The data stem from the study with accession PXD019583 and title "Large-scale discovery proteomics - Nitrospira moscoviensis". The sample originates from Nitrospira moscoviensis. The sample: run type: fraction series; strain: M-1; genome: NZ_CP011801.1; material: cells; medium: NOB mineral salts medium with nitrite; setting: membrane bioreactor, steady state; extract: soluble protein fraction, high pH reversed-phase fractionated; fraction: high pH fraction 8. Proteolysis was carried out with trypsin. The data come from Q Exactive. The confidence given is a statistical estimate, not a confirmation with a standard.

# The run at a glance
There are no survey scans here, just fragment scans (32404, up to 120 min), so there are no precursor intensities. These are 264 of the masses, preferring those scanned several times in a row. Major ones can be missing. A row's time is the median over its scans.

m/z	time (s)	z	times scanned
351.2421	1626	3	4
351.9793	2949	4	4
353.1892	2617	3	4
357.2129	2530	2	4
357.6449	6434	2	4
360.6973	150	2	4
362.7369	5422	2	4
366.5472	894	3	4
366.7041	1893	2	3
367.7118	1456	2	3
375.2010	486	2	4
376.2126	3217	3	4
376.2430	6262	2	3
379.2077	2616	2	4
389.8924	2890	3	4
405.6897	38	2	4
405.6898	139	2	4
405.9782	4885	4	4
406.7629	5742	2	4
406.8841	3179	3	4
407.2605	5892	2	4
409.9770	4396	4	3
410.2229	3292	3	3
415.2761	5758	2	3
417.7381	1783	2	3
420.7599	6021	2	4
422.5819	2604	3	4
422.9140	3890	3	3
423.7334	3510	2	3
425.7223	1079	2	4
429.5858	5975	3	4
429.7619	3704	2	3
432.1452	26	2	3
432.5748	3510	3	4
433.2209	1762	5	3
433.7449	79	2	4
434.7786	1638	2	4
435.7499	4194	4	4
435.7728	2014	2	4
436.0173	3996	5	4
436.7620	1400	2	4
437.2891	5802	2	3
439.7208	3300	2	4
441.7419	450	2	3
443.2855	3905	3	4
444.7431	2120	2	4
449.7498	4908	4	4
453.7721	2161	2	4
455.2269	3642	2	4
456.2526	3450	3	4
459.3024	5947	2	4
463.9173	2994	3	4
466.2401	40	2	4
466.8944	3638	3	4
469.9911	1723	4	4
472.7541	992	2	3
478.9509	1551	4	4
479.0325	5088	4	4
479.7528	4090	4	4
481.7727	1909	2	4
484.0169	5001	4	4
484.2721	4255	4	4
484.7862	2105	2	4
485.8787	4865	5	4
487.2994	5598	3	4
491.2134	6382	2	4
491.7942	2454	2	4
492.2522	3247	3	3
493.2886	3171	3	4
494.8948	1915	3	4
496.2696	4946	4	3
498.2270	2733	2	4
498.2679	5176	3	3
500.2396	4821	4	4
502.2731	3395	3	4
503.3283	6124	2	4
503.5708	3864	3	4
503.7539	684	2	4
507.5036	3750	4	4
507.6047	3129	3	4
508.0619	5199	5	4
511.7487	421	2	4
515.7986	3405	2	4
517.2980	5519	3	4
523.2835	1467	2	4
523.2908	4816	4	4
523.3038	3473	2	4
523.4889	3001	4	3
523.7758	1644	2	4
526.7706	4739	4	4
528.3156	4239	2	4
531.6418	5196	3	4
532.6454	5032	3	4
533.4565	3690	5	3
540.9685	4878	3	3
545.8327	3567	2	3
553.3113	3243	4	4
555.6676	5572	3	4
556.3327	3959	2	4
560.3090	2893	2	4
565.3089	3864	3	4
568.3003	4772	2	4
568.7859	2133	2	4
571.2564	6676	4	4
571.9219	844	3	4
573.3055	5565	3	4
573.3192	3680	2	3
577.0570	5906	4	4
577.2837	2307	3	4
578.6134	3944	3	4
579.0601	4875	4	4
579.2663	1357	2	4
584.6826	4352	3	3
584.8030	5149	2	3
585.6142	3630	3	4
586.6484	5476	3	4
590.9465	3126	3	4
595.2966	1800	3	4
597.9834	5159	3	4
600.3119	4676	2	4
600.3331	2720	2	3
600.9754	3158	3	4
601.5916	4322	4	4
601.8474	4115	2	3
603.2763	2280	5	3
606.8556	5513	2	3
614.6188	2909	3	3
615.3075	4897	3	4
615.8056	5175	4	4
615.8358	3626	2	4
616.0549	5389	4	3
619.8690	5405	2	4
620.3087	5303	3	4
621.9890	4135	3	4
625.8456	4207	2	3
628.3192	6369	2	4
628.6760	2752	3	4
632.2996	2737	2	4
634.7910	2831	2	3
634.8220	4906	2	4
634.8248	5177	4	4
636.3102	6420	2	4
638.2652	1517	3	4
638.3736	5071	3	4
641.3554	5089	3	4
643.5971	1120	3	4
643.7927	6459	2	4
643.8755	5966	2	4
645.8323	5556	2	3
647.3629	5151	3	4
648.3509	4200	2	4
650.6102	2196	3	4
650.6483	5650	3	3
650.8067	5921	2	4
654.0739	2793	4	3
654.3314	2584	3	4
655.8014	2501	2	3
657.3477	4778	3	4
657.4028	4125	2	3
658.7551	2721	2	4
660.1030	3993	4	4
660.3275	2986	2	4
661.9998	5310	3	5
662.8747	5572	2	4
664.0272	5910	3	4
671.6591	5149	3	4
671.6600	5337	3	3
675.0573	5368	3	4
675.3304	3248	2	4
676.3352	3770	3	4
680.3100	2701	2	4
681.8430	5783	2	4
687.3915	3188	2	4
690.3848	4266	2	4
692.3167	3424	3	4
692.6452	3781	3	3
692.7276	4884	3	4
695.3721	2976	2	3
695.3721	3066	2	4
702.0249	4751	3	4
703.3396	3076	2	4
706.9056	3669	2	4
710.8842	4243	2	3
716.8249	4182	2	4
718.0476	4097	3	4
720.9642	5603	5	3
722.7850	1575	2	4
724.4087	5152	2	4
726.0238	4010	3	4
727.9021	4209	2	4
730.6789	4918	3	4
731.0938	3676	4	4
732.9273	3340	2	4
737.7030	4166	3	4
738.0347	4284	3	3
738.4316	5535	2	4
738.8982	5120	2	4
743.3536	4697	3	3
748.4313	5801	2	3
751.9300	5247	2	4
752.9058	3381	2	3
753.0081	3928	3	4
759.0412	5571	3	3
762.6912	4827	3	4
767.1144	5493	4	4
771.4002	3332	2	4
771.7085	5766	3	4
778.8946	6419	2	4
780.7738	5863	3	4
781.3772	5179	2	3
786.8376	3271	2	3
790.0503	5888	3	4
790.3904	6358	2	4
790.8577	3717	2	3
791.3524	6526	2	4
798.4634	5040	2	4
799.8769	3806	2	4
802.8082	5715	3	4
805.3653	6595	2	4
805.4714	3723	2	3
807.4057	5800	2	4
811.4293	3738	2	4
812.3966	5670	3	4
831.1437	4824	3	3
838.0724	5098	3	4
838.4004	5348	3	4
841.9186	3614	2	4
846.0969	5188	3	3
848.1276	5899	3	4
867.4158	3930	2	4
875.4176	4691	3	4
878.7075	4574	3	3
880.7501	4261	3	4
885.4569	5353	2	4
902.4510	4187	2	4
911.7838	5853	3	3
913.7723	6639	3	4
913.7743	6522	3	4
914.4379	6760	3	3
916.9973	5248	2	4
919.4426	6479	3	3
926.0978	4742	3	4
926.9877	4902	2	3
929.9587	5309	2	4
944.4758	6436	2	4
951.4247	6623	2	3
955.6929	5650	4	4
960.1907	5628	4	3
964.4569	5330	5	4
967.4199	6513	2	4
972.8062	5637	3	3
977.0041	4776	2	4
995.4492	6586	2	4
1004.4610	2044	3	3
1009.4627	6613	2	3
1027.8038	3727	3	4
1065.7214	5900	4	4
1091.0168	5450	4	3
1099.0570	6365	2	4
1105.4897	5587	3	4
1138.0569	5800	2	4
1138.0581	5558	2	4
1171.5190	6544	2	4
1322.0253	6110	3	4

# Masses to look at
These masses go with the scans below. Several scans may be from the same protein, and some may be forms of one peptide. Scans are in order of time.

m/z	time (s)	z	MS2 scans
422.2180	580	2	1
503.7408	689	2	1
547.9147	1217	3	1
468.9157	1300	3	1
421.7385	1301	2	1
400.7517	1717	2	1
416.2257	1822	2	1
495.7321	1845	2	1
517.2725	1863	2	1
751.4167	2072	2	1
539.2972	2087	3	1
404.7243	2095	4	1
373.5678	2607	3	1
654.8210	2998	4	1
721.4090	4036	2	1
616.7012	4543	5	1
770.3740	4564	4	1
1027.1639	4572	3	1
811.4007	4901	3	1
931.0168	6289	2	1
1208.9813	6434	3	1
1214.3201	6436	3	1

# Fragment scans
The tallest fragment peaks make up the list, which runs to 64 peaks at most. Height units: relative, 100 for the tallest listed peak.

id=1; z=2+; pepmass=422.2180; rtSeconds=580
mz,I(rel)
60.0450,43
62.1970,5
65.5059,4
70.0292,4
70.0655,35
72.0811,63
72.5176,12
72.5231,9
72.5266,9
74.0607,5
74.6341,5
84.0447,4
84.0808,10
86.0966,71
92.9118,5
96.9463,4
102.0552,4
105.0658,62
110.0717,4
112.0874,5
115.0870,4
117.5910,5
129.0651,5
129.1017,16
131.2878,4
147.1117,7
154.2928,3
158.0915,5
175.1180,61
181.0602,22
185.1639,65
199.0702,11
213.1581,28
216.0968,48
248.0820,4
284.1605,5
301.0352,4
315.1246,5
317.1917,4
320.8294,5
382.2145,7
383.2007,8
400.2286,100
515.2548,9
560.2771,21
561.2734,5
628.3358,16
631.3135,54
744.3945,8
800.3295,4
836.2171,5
Rank 1: SQLDPQR
How sure: secure, 99%
Annotated peaks: 60.0450: a1+ | 70.0655: immonium P | 84.0447: immonium Q-NH3 | 86.0966: immonium L/I | 112.0874: immonium R-NH3 | 158.0915: y1-NH3+ | 175.1180: y1+ | 199.0702: b2-NH3+ | 216.0968: b2+ | 382.2145: y3-H2O+ | 383.2007: y3-NH3+ | 400.2286: y3+ | 515.2548: y4+ | 628.3358: y5+
Likely also present: VLAGGEAAR [z=2] - 213.1581: b2+ | 317.1917: y3+ | 560.2771: y6+ | 631.3135: y7+ | 744.3945: y8+

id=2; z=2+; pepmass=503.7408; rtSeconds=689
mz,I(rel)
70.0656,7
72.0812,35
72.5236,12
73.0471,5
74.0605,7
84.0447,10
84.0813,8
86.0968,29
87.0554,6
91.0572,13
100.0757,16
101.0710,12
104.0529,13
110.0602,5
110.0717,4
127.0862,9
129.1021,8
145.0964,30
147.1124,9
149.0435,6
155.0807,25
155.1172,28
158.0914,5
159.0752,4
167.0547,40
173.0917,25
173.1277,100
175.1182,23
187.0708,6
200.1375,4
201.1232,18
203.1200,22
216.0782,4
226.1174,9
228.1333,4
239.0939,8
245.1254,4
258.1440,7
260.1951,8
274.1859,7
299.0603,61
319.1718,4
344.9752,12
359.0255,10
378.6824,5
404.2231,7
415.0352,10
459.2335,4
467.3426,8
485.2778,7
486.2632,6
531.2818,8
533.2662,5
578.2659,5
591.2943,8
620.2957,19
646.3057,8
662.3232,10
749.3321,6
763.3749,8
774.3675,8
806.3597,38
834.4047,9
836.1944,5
Rank 1: SLGESETGAR
How sure: secure, 99%
Annotated peaks: 74.0605: immonium T | 84.0447: immonium E-H2O | 86.0968: immonium L/I | 158.0914: y1-NH3+ | 173.1277: a2+ | 175.1182: y1+ | 201.1232: b2+ | 258.1440: b3+ | 404.2231: y4+ | 533.2662: y5+ | 620.2957: y6+ | 749.3321: y7+ | 806.3597: y8+

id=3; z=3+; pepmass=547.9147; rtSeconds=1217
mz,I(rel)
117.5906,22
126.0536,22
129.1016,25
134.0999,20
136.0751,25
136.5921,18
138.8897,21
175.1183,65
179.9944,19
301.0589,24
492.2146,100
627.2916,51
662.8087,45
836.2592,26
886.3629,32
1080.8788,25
Rank 1: ESTAYRDGEEETVR
How sure: uncertain, 60%
Annotated peaks: 136.0751: immonium Y | 175.1183: y1+ | 627.2916: y10++ | 662.8087: y11++

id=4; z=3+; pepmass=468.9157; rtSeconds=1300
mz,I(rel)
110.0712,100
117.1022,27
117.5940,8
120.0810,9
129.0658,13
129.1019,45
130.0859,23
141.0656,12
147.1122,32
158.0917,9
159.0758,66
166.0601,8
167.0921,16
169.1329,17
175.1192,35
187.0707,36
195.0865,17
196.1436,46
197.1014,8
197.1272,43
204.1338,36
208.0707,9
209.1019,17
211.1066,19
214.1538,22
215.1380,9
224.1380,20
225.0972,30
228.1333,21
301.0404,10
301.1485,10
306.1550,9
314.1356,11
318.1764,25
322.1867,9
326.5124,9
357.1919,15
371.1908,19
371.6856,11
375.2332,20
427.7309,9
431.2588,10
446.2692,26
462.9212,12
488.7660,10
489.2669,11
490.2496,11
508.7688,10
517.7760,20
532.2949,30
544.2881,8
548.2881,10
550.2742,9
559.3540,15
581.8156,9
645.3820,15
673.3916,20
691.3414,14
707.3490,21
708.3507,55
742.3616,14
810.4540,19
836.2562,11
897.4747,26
Rank 1: DALAHSHNLATVR
How sure: secure, 99%
Annotated peaks: 110.0712: immonium H | 158.0917: y1-NH3+ | 159.0758: a2+ | 175.1192: y1+ | 187.0707: b2+ | 322.1867: int(LAH) | 371.1908: b4+ | 375.2332: y3+ | 446.2692: y4+ | 508.7688: y9-H2O++ | 517.7760: y9++ | 544.2881: y10-H2O++ | 559.3540: y5+ | 673.3916: y6+ | 810.4540: y7+

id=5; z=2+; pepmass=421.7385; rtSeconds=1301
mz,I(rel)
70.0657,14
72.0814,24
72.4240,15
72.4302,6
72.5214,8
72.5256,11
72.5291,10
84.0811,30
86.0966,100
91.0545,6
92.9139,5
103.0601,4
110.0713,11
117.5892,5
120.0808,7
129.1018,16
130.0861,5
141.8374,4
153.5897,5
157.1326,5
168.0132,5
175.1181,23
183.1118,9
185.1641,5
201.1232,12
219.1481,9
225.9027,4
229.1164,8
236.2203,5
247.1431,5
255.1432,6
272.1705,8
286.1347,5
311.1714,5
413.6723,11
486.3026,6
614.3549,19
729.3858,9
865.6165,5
Rank 1: LDGALTPR
How sure: secure, 99%
Annotated peaks: 70.0657: immonium P | 86.0966: immonium L/I | 175.1181: y1+ | 201.1232: a2+ | 229.1164: b2+ | 255.1432: y2-NH3+ | 272.1705: y2+ | 286.1347: b3+ | 486.3026: y4+ | 614.3549: y6+ | 729.3858: y7+

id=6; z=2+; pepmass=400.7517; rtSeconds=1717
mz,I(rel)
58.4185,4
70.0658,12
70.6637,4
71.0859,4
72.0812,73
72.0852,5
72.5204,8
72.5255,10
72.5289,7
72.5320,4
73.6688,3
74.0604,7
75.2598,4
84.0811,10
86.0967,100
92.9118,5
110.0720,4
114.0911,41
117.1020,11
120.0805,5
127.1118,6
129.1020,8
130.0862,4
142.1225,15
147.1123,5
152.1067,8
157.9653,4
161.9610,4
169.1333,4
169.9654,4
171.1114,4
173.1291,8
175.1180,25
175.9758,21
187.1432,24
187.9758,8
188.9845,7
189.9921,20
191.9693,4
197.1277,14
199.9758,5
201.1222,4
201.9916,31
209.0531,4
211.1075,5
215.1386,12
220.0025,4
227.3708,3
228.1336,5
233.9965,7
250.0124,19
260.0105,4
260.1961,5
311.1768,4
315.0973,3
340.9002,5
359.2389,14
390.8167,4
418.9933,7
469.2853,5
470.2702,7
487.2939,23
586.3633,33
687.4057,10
Rank 1: LTVQALR
How sure: secure, 99%
Annotated peaks: 72.0812: immonium V | 74.0604: immonium T | 86.0967: immonium L/I | 173.1291: int(TV-CO) | 175.1180: y1+ | 187.1432: a2+ | 197.1277: b2-H2O+ | 201.1222: int(TV) | 215.1386: b2+ | 228.1336: int(VQ) | 359.2389: y3+ | 469.2853: y4-H2O+ | 470.2702: y4-NH3+ | 487.2939: y4+ | 586.3633: y5+ | 687.4057: y6+

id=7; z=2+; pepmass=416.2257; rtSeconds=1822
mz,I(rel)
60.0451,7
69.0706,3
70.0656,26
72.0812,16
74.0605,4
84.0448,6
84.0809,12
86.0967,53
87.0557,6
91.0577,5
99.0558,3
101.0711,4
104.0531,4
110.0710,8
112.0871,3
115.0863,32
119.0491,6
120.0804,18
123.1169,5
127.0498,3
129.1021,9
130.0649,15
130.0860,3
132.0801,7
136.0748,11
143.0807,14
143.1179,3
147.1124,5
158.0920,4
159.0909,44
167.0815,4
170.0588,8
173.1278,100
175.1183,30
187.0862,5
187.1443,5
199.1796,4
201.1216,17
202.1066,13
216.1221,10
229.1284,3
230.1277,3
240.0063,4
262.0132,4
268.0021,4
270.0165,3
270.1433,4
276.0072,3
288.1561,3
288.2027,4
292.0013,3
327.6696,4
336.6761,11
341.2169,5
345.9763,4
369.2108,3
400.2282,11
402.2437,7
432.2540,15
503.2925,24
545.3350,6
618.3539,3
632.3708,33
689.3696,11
Rank 1: AAWTNIR
How sure: secure, 99%
Annotated peaks: 74.0605: immonium T | 86.0967: immonium L/I | 87.0557: immonium N | 112.0871: immonium R-NH3 | 115.0863: a2+ | 143.0807: b2+ | 158.0920: y1-NH3+ | 159.0909: immonium W | 175.1183: y1+ | 288.2027: y2+ | 336.6761: y5-NH3++ | 402.2437: y3+ | 503.2925: y4+ | 689.3696: y5+
Likely also present: SISISVAR [z=2] - 201.1216: b2+ | 288.1561: b3+ | 432.2540: y4+ | 545.3350: y5+ | 632.3708: y6+

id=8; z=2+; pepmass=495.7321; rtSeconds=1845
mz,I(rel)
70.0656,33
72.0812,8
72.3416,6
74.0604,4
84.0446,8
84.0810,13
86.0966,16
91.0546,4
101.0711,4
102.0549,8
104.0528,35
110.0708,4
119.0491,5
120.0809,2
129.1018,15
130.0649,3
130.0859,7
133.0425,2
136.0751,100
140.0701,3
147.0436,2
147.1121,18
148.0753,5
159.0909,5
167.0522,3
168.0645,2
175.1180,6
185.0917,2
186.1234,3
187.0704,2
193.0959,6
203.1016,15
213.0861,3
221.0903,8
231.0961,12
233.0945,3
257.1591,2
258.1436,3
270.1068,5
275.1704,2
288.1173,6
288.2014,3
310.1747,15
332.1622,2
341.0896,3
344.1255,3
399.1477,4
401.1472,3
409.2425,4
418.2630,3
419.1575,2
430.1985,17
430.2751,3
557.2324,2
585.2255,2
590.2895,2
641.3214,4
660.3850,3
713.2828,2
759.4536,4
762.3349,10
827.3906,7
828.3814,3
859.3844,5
Rank 1: YGETMVYK
How sure: secure, 99%
Annotated peaks: 72.0812: immonium V | 74.0604: immonium T | 84.0446: immonium E-H2O | 84.0810: immonium K-NH3 | 102.0549: immonium E | 104.0528: immonium M | 129.1018: y1-H2O+ | 130.0859: y1-NH3+ | 136.0751: immonium Y | 147.1121: y1+ | 187.0704: int(GE) | 193.0959: a2+ | 203.1016: int(ET-CO) | 213.0861: int(ET-H2O) | 221.0903: b2+ | 231.0961: int(ET) | 233.0945: int(TM) | 270.1068: int(GET-H2O) | 288.1173: int(GET) | 310.1747: y2+ | 332.1622: int(TMV) | 409.2425: y3+ | 419.1575: int(GETM) | 641.3214: y5+ | 827.3906: y7+

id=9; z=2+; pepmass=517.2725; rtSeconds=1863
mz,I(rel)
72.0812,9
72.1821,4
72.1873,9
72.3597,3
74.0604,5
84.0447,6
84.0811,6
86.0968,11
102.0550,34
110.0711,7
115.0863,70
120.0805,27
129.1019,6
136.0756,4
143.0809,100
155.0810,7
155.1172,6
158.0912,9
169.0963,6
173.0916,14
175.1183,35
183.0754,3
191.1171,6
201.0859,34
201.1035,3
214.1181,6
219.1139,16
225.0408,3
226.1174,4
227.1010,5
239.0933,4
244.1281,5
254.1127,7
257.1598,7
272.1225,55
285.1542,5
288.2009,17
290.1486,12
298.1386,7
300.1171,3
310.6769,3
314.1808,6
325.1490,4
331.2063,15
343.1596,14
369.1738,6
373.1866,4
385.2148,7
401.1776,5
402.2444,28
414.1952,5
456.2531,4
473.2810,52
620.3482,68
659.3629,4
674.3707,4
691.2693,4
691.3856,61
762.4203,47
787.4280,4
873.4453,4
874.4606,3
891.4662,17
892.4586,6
Rank 1: AAEAAFAAGVR
How sure: secure, 99%
Annotated peaks: 72.0812: immonium V | 84.0447: immonium E-H2O | 102.0550: immonium E | 115.0863: a2+ | 120.0805: immonium F | 143.0809: b2+ | 158.0912: y1-NH3+ | 173.0916: int(AE-CO) | 175.1183: y1+ | 183.0754: int(AE-H2O) | 191.1171: int(AF-CO) | 201.0859: int(AE) | 219.1139: int(AF) | 244.1281: a3+ | 254.1127: b3-H2O+ | 257.1598: y2-NH3+ | 272.1225: b3+ | 290.1486: int(AAF) | 310.6769: y6++ | 314.1808: y3-NH3+ | 325.1490: b4-H2O+ | 331.2063: y3+ | 343.1596: b4+ | 385.2148: y4-NH3+ | 402.2444: y4+ | 414.1952: b5+ | 456.2531: y5-NH3+ | 473.2810: y5+ | 620.3482: y6+ | 691.3856: y7+ | 762.4203: y8+ | 873.4453: y9-H2O+ | 891.4662: y9+

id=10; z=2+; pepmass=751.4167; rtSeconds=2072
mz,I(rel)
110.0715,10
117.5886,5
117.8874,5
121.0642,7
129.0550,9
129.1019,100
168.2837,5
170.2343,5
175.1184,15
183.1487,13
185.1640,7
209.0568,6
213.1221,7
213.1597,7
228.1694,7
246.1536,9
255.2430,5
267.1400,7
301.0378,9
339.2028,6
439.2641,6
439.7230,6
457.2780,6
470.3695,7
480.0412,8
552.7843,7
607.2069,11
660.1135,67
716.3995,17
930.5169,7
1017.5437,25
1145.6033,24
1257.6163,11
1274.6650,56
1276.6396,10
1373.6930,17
Rank 1: KVEGASTITQQLAR
How sure: probable, 90%
Annotated peaks: 175.1184: y1+ | 228.1694: b2+ | 246.1536: y2+ | 339.2028: b3-H2O+ | 716.3995: y6+ | 1274.6650: y12+

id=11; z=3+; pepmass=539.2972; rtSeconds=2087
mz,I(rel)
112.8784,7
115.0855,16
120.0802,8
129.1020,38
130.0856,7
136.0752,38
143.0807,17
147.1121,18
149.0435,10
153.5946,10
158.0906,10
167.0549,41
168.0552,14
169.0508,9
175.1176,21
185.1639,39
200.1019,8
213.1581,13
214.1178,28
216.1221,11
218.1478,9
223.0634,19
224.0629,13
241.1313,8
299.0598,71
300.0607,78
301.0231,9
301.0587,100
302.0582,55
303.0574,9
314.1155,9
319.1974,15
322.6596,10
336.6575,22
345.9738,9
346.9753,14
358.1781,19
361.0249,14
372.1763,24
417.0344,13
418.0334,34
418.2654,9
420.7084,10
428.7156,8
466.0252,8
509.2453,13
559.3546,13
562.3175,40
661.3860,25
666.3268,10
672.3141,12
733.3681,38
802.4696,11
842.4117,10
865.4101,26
Rank 1: AGKDHYAVLVGSVTAK
How sure: secure, 99%
Annotated peaks: 120.0802: b3-H2O++ | 129.1020: y1-H2O+ | 130.0856: y1-NH3+ | 136.0752: immonium Y | 147.1121: y1+ | 218.1478: y2+ | 319.1974: y3+ | 336.6575: b6++ | 372.1763: b7++ | 418.2654: y4+ | 509.2453: b5+ | 562.3175: y6+ | 661.3860: y7+ | 672.3141: b6+ | 842.4117: b8+

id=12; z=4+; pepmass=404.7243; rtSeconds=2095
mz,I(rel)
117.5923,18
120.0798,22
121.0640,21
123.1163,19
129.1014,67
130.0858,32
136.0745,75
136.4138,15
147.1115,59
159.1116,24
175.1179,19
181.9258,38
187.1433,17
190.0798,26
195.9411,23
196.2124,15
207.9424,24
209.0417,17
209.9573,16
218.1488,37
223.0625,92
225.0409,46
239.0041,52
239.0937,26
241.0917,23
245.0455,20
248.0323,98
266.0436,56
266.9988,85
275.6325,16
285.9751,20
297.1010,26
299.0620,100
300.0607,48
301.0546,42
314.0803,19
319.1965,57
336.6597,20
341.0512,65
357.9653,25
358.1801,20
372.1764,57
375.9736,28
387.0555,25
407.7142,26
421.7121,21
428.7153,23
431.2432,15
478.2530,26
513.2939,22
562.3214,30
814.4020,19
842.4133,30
The same neutral mass as scan 11, in a different charge state and at about the same time. Recurring here: scan 11's b6++, b7++, b8+, y1+, y2+, y3+ and y6+.
Rank 1: AGKDHYAVLVGSVTAK
How sure: secure, 99%
Annotated peaks: 120.0798: b3-H2O++ | 129.1014: y1-H2O+ | 130.0858: y1-NH3+ | 136.0745: immonium Y | 147.1115: y1+ | 218.1488: y2+ | 319.1965: y3+ | 336.6597: b6++ | 372.1764: b7++ | 421.7121: b8++ | 478.2530: b9++ | 562.3214: y6+ | 842.4133: b8+

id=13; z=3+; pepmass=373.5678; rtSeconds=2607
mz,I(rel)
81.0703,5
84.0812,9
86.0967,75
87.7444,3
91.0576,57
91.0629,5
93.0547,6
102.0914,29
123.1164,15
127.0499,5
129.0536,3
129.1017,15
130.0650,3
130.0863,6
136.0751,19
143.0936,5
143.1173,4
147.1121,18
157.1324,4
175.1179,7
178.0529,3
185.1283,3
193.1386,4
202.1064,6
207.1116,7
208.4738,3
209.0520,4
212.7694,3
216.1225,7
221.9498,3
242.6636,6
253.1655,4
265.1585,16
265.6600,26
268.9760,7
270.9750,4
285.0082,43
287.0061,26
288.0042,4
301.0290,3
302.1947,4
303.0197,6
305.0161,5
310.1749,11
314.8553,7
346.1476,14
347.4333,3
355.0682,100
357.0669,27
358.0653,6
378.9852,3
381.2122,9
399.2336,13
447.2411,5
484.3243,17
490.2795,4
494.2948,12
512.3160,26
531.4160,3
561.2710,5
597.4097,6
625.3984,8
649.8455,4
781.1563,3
Rank 1: IRELILAYK
How sure: secure, 99%
Annotated peaks: 84.0812: immonium K-NH3 | 86.0967: immonium L/I | 129.1017: y1-H2O+ | 130.0863: y1-NH3+ | 136.0751: immonium Y | 147.1121: y1+ | 253.1655: b2-NH3+ | 310.1749: y2+ | 381.2122: y3+ | 399.2336: b3+ | 484.3243: a4+ | 494.2948: y4+ | 512.3160: b4+ | 597.4097: a5+ | 625.3984: b5+

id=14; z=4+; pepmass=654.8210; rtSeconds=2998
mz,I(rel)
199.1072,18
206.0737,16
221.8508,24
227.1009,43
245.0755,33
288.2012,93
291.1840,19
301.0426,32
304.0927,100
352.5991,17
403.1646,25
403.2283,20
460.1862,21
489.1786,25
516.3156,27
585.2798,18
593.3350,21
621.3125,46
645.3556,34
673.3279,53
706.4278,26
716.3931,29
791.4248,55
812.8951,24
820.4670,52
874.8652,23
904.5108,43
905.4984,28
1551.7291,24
Rank 1: unidentified

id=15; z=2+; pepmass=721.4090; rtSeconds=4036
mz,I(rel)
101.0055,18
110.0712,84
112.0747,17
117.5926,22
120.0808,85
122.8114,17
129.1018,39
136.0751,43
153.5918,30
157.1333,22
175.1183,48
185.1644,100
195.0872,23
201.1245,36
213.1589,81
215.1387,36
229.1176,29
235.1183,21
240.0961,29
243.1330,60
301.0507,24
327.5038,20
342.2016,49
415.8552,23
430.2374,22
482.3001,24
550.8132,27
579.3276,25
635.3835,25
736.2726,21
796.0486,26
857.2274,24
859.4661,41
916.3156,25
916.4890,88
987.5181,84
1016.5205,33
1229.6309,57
Rank 1: VLELAGHSLLFSR
How sure: secure, 99%
Annotated peaks: 110.0712: immonium H | 120.0808: immonium F | 175.1183: y1+ | 185.1644: a2+ | 195.0872: int(GH) | 213.1589: b2+ | 215.1387: int(LE-CO) | 243.1330: int(LE) | 342.2016: b3+ | 430.2374: y7++ | 550.8132: y10++ | 635.3835: y5+ | 859.4661: y7+ | 916.4890: y8+ | 987.5181: y9+

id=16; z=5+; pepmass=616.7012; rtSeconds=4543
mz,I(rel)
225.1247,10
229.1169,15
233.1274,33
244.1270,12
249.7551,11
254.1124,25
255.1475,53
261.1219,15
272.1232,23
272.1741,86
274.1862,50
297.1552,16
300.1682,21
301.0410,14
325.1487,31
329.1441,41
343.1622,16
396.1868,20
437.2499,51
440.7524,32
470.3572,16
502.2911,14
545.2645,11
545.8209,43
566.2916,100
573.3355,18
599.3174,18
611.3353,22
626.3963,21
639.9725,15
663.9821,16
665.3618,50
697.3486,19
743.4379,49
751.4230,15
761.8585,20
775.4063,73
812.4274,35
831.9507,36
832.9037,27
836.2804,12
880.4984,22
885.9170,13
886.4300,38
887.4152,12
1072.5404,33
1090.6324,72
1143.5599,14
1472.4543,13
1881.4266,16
Rank 1: EAAAAEALNFHRPGSEHFAPYFVEYVR at M+1
How sure: probable, 90%
Annotated peaks: 244.1270: a3+ | 254.1124: b3-H2O+ | 272.1232: b3+ | 274.1862: y2+ | 325.1487: b4-H2O+ | 343.1622: b4+ | 396.1868: b5-H2O+ | 437.2499: y3+ | 566.2916: y4+ | 665.3618: y5+ | 812.4274: y6+ | 885.9170: b17-H2O++ | 1072.5404: y8+

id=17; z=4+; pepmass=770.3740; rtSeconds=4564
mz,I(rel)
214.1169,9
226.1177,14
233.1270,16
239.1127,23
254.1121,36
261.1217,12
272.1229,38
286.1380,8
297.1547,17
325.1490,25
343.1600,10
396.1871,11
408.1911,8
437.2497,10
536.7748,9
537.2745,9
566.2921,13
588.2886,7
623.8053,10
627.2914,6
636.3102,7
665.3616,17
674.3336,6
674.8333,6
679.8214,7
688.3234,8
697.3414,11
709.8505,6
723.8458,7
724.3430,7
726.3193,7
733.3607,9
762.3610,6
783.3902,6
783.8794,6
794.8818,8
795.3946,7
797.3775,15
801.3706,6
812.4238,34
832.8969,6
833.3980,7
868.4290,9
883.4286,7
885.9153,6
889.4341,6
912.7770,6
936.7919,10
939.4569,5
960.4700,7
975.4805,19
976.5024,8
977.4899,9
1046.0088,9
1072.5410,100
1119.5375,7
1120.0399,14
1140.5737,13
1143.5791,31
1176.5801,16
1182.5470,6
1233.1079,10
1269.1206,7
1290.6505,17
Rank 1: EAAAAEALNFHRPGSEHFAPYFVEYVR
How sure: secure, 99%
Annotated peaks: 214.1169: int(AAA) | 233.1270: int(PY-CO) | 254.1121: b3-H2O+ | 261.1217: int(PY) | 272.1229: b3+ | 325.1490: b4-H2O+ | 343.1600: b4+ | 396.1871: b5-H2O+ | 408.1911: int(PYF) | 437.2497: y3+ | 536.7748: y8++ | 537.2745: y8++ isotope | 566.2921: y4+ | 665.3616: y5+ | 795.3946: y6-NH3+ | 812.4238: y6+ | 885.9153: b17-H2O++ | 912.7770: y23+++ | 975.4805: y7+ | 977.4899: y16++ | 1046.0088: y17++ | 1072.5410: y8+ | 1119.5375: y18++ | 1120.0399: y18++ isotope | 1143.5791: y9+ | 1233.1079: y20++ | 1290.6505: y10+

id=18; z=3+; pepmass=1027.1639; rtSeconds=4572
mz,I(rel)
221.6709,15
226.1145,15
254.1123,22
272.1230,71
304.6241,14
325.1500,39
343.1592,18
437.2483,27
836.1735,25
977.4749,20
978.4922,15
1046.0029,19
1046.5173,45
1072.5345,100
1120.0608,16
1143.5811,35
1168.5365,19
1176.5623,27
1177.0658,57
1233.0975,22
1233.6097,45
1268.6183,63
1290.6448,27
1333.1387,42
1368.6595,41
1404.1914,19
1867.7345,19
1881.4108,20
Rank 1: EAAAAEALNFHRPGSEHFAPYFVEYVR at M+1
How sure: probable, 90%
Annotated peaks: 254.1123: b3-H2O+ | 272.1230: b3+ | 325.1500: b4-H2O+ | 343.1592: b4+ | 437.2483: y3+ | 977.4749: y16++ | 1046.0029: y17++ | 1072.5345: y8+ | 1143.5811: y9+ | 1176.5623: y19++ | 1177.0658: y19++ isotope | 1233.0975: y20++ | 1233.6097: y20++ isotope | 1268.6183: y21++ | 1290.6448: y10+ | 1333.1387: y22++ | 1368.6595: y23++ | 1404.1914: y24++

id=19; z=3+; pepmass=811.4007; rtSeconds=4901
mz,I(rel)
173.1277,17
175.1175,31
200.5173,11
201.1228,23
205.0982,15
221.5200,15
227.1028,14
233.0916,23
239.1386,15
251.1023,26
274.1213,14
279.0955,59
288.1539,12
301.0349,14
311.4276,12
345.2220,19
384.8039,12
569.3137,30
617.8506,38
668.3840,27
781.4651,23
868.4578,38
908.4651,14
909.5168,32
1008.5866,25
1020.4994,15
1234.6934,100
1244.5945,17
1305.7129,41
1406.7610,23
Rank 1: YDLSSGEC(+57.02)LTAPEVQLVSHAVR at M+1
How sure: secure, 99%
Annotated peaks: 173.1277: int(LS-CO) | 175.1175: y1+ | 201.1228: int(LS) | 227.1028: int(PE) | 251.1023: a2+ | 274.1213: int(C(+57.02)L) | 279.0955: b2+ | 288.1539: int(LSS) | 345.2220: y3+ | 569.3137: y5+ | 617.8506: y11++ | 668.3840: y6+ | 781.4651: y7+ | 909.5168: y8+ | 1008.5866: y9+ | 1020.4994: y19++ | 1234.6934: y11+ | 1305.7129: y12+ | 1406.7610: y13+

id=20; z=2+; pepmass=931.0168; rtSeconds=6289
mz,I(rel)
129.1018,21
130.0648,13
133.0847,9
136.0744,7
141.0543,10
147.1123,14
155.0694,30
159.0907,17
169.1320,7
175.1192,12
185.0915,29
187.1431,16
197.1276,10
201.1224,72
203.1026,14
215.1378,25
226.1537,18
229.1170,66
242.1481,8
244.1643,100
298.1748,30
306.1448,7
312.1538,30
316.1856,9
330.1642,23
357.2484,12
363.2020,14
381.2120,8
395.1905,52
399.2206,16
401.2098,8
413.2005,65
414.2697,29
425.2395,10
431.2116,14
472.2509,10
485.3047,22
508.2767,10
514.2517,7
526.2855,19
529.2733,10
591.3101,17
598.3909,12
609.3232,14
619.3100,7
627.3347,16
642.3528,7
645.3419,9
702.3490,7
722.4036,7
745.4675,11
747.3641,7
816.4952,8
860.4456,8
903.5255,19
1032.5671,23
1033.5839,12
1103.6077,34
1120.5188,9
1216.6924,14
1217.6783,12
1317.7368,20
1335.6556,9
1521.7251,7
Rank 1: DITTLTLAESAFLAGLPK
How sure: secure, 99%
Annotated peaks: 129.1018: y1-H2O+ | 147.1123: y1+ | 185.0915: int(TT-H2O) | 187.1431: int(IT-CO) | 197.1276: int(IT-H2O) | 201.1224: a2+ | 203.1026: int(TT) | 215.1378: int(IT) | 226.1537: y2-H2O+ | 229.1170: b2+ | 242.1481: int(LAG) | 244.1643: y2+ | 298.1748: int(ITT-H2O) | 306.1448: int(SAF) | 312.1538: b3-H2O+ | 316.1856: int(ITT) | 330.1642: b3+ | 357.2484: y3+ | 413.2005: b4-H2O+ | 414.2697: y4+ | 431.2116: b4+ | 485.3047: y5+ | 508.2767: y10-NH3++ | 526.2855: b5-H2O+ | 598.3909: y6+ | 627.3347: b6-H2O+ | 645.3419: b6+ | 816.4952: y8+ | 903.5255: y9+ | 1032.5671: y10+ | 1103.6077: y11+ | 1216.6924: y12+ | 1317.7368: y13+

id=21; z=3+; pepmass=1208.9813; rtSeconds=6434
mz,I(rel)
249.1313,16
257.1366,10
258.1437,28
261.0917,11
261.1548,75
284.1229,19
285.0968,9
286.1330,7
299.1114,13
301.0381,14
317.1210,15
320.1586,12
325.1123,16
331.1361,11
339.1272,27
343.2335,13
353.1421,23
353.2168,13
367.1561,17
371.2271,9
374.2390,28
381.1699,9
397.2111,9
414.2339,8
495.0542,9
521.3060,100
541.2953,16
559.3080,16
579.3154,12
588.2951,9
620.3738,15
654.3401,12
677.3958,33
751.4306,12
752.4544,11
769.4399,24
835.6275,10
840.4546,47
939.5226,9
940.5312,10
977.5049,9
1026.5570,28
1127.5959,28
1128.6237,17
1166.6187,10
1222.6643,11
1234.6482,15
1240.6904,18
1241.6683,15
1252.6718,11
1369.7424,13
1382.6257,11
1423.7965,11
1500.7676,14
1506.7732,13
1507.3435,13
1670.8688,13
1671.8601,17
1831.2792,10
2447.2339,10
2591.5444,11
Rank 1: TVGITSPLPADLSLGLGSSSVGLMELTSVYGVFLNK at M+2
How sure: secure, 99%
Annotated peaks: 258.1437: b3+ | 261.1548: y2+ | 284.1229: int(PAD) | 320.1586: int(VYG) | 343.2335: a4+ | 353.2168: b4-H2O+ | 371.2271: b4+ | 374.2390: y3+ | 521.3060: y4+ | 541.2953: b6-H2O+ | 559.3080: b6+ | 620.3738: y5+ | 677.3958: y6+ | 751.4306: b8-H2O+ | 769.4399: b8+ | 840.4546: y7+ | 939.5226: y8+ | 940.5312: y8+ isotope | 1026.5570: y9+ | 1127.5959: y10+ | 1222.6643: y11-H2O+ | 1234.6482: b13-H2O+ | 1240.6904: y11+ | 1252.6718: b13+ | 1369.7424: y12+ | 1500.7676: y13+ | 1670.8688: y15+ | 1671.8601: y15+ isotope

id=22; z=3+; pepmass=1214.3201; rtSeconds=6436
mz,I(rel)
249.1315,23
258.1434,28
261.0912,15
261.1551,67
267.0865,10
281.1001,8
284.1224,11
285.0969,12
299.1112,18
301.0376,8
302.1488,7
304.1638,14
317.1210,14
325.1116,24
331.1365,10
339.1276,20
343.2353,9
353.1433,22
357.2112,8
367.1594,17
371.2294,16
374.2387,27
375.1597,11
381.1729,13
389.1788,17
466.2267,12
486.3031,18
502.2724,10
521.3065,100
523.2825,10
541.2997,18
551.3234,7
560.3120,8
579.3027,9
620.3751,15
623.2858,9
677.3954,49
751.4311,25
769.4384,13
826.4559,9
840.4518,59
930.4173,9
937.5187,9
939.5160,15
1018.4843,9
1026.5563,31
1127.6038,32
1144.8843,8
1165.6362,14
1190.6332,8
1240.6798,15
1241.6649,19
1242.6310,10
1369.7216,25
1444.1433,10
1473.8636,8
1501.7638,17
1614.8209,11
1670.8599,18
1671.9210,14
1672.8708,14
Rank 1: TVGITSPLPADLSLGLGSSSVGLM(+15.99)ELTSVYGVFLNK at M+2
How sure: probable, 90%
Annotated peaks: 258.1434: b3+ | 261.1551: y2+ | 284.1224: int(PAD) | 304.1638: int(GVF) | 357.2112: y3-NH3+ | 371.2294: b4+ | 374.2387: y3+ | 521.3065: y4+ | 541.2997: b6-H2O+ | 620.3751: y5+ | 677.3954: y6+ | 751.4311: b8-H2O+ | 769.4384: b8+ | 840.4518: y7+ | 937.5187: b10+ | 939.5160: y8+ | 1026.5563: y9+ | 1127.6038: y10+ | 1165.6362: b12+ | 1240.6798: y11+ | 1369.7216: y12+

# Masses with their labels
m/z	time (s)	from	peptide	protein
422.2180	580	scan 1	SQLDPQR	Putative Transposon Tn7 transposition protein TnsB (A0A0K2GJK8)
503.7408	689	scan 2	SLGESETGAR	mrcA
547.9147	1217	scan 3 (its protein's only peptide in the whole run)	ESTAYRDGEEETVR (uncertain)	Lipoprotein (A0A0K2GDW1), if the peptide is right (rests on one peptide)
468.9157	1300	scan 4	DALAHSHNLATVR	mrcA
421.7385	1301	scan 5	LDGALTPR	Putative Transposon Tn7 transposition protein TnsB (A0A0K2GJK8)
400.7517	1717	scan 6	LTVQALR	Rieske domain-containing protein (A0A088N9K0)
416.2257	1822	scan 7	AAWTNIR	mrcA
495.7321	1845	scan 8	YGETMVYK	mrcA
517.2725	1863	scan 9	AAEAAFAAGVR	mrcA
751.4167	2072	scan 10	KVEGASTITQQLAR	mrcA
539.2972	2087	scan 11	AGKDHYAVLVGSVTAK	mrcA
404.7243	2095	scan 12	AGKDHYAVLVGSVTAK	mrcA
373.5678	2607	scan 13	IRELILAYK	mrcA
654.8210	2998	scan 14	unlabelled	-
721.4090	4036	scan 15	VLELAGHSLLFSR	Rieske domain-containing protein (A0A088N9K0)
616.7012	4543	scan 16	EAAAAEALNFHRPGSEHFAPYFVEYVR at M+1	mrcA
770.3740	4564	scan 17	EAAAAEALNFHRPGSEHFAPYFVEYVR	mrcA
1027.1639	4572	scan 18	EAAAAEALNFHRPGSEHFAPYFVEYVR at M+1	mrcA
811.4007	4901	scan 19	YDLSSGEC(+57.02)LTAPEVQLVSHAVR at M+1	Rieske domain-containing protein (A0A088N9K0)
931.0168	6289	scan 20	DITTLTLAESAFLAGLPK	mrcA
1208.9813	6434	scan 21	TVGITSPLPADLSLGLGSSSVGLMELTSVYGVFLNK at M+2	mrcA
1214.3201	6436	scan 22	TVGITSPLPADLSLGLGSSSVGLM(+15.99)ELTSVYGVFLNK at M+2	mrcA

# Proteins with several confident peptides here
- Scans 1 and 5: 2 peptides of Putative Transposon Tn7 transposition protein TnsB (NITMOv2_0119, A0A0K2GJK8). These scans cover residues 309-315 and 451-458 of its 729 residues.
- Scans 2, 4, 7, 8, 9, 10, 11, 12, 13, 16, 17, 18, 20, 21 and 22: 11 peptides of Penicillin-binding protein 1A (mrcA, A0A0K2GID9). These scans cover residues 121-127, 132-145, 159-167, 205-222, 259-285, 292-299, 315-325, 370-385, 539-551, 567-602 and 699-708 of its 800 residues.
- Scans 6, 15 and 19: 3 peptides of Rieske domain-containing protein (NITMOv2_1647, A0A088N9K0). These scans cover residues 38-44, 211-223 and 261-282 of its 294 residues.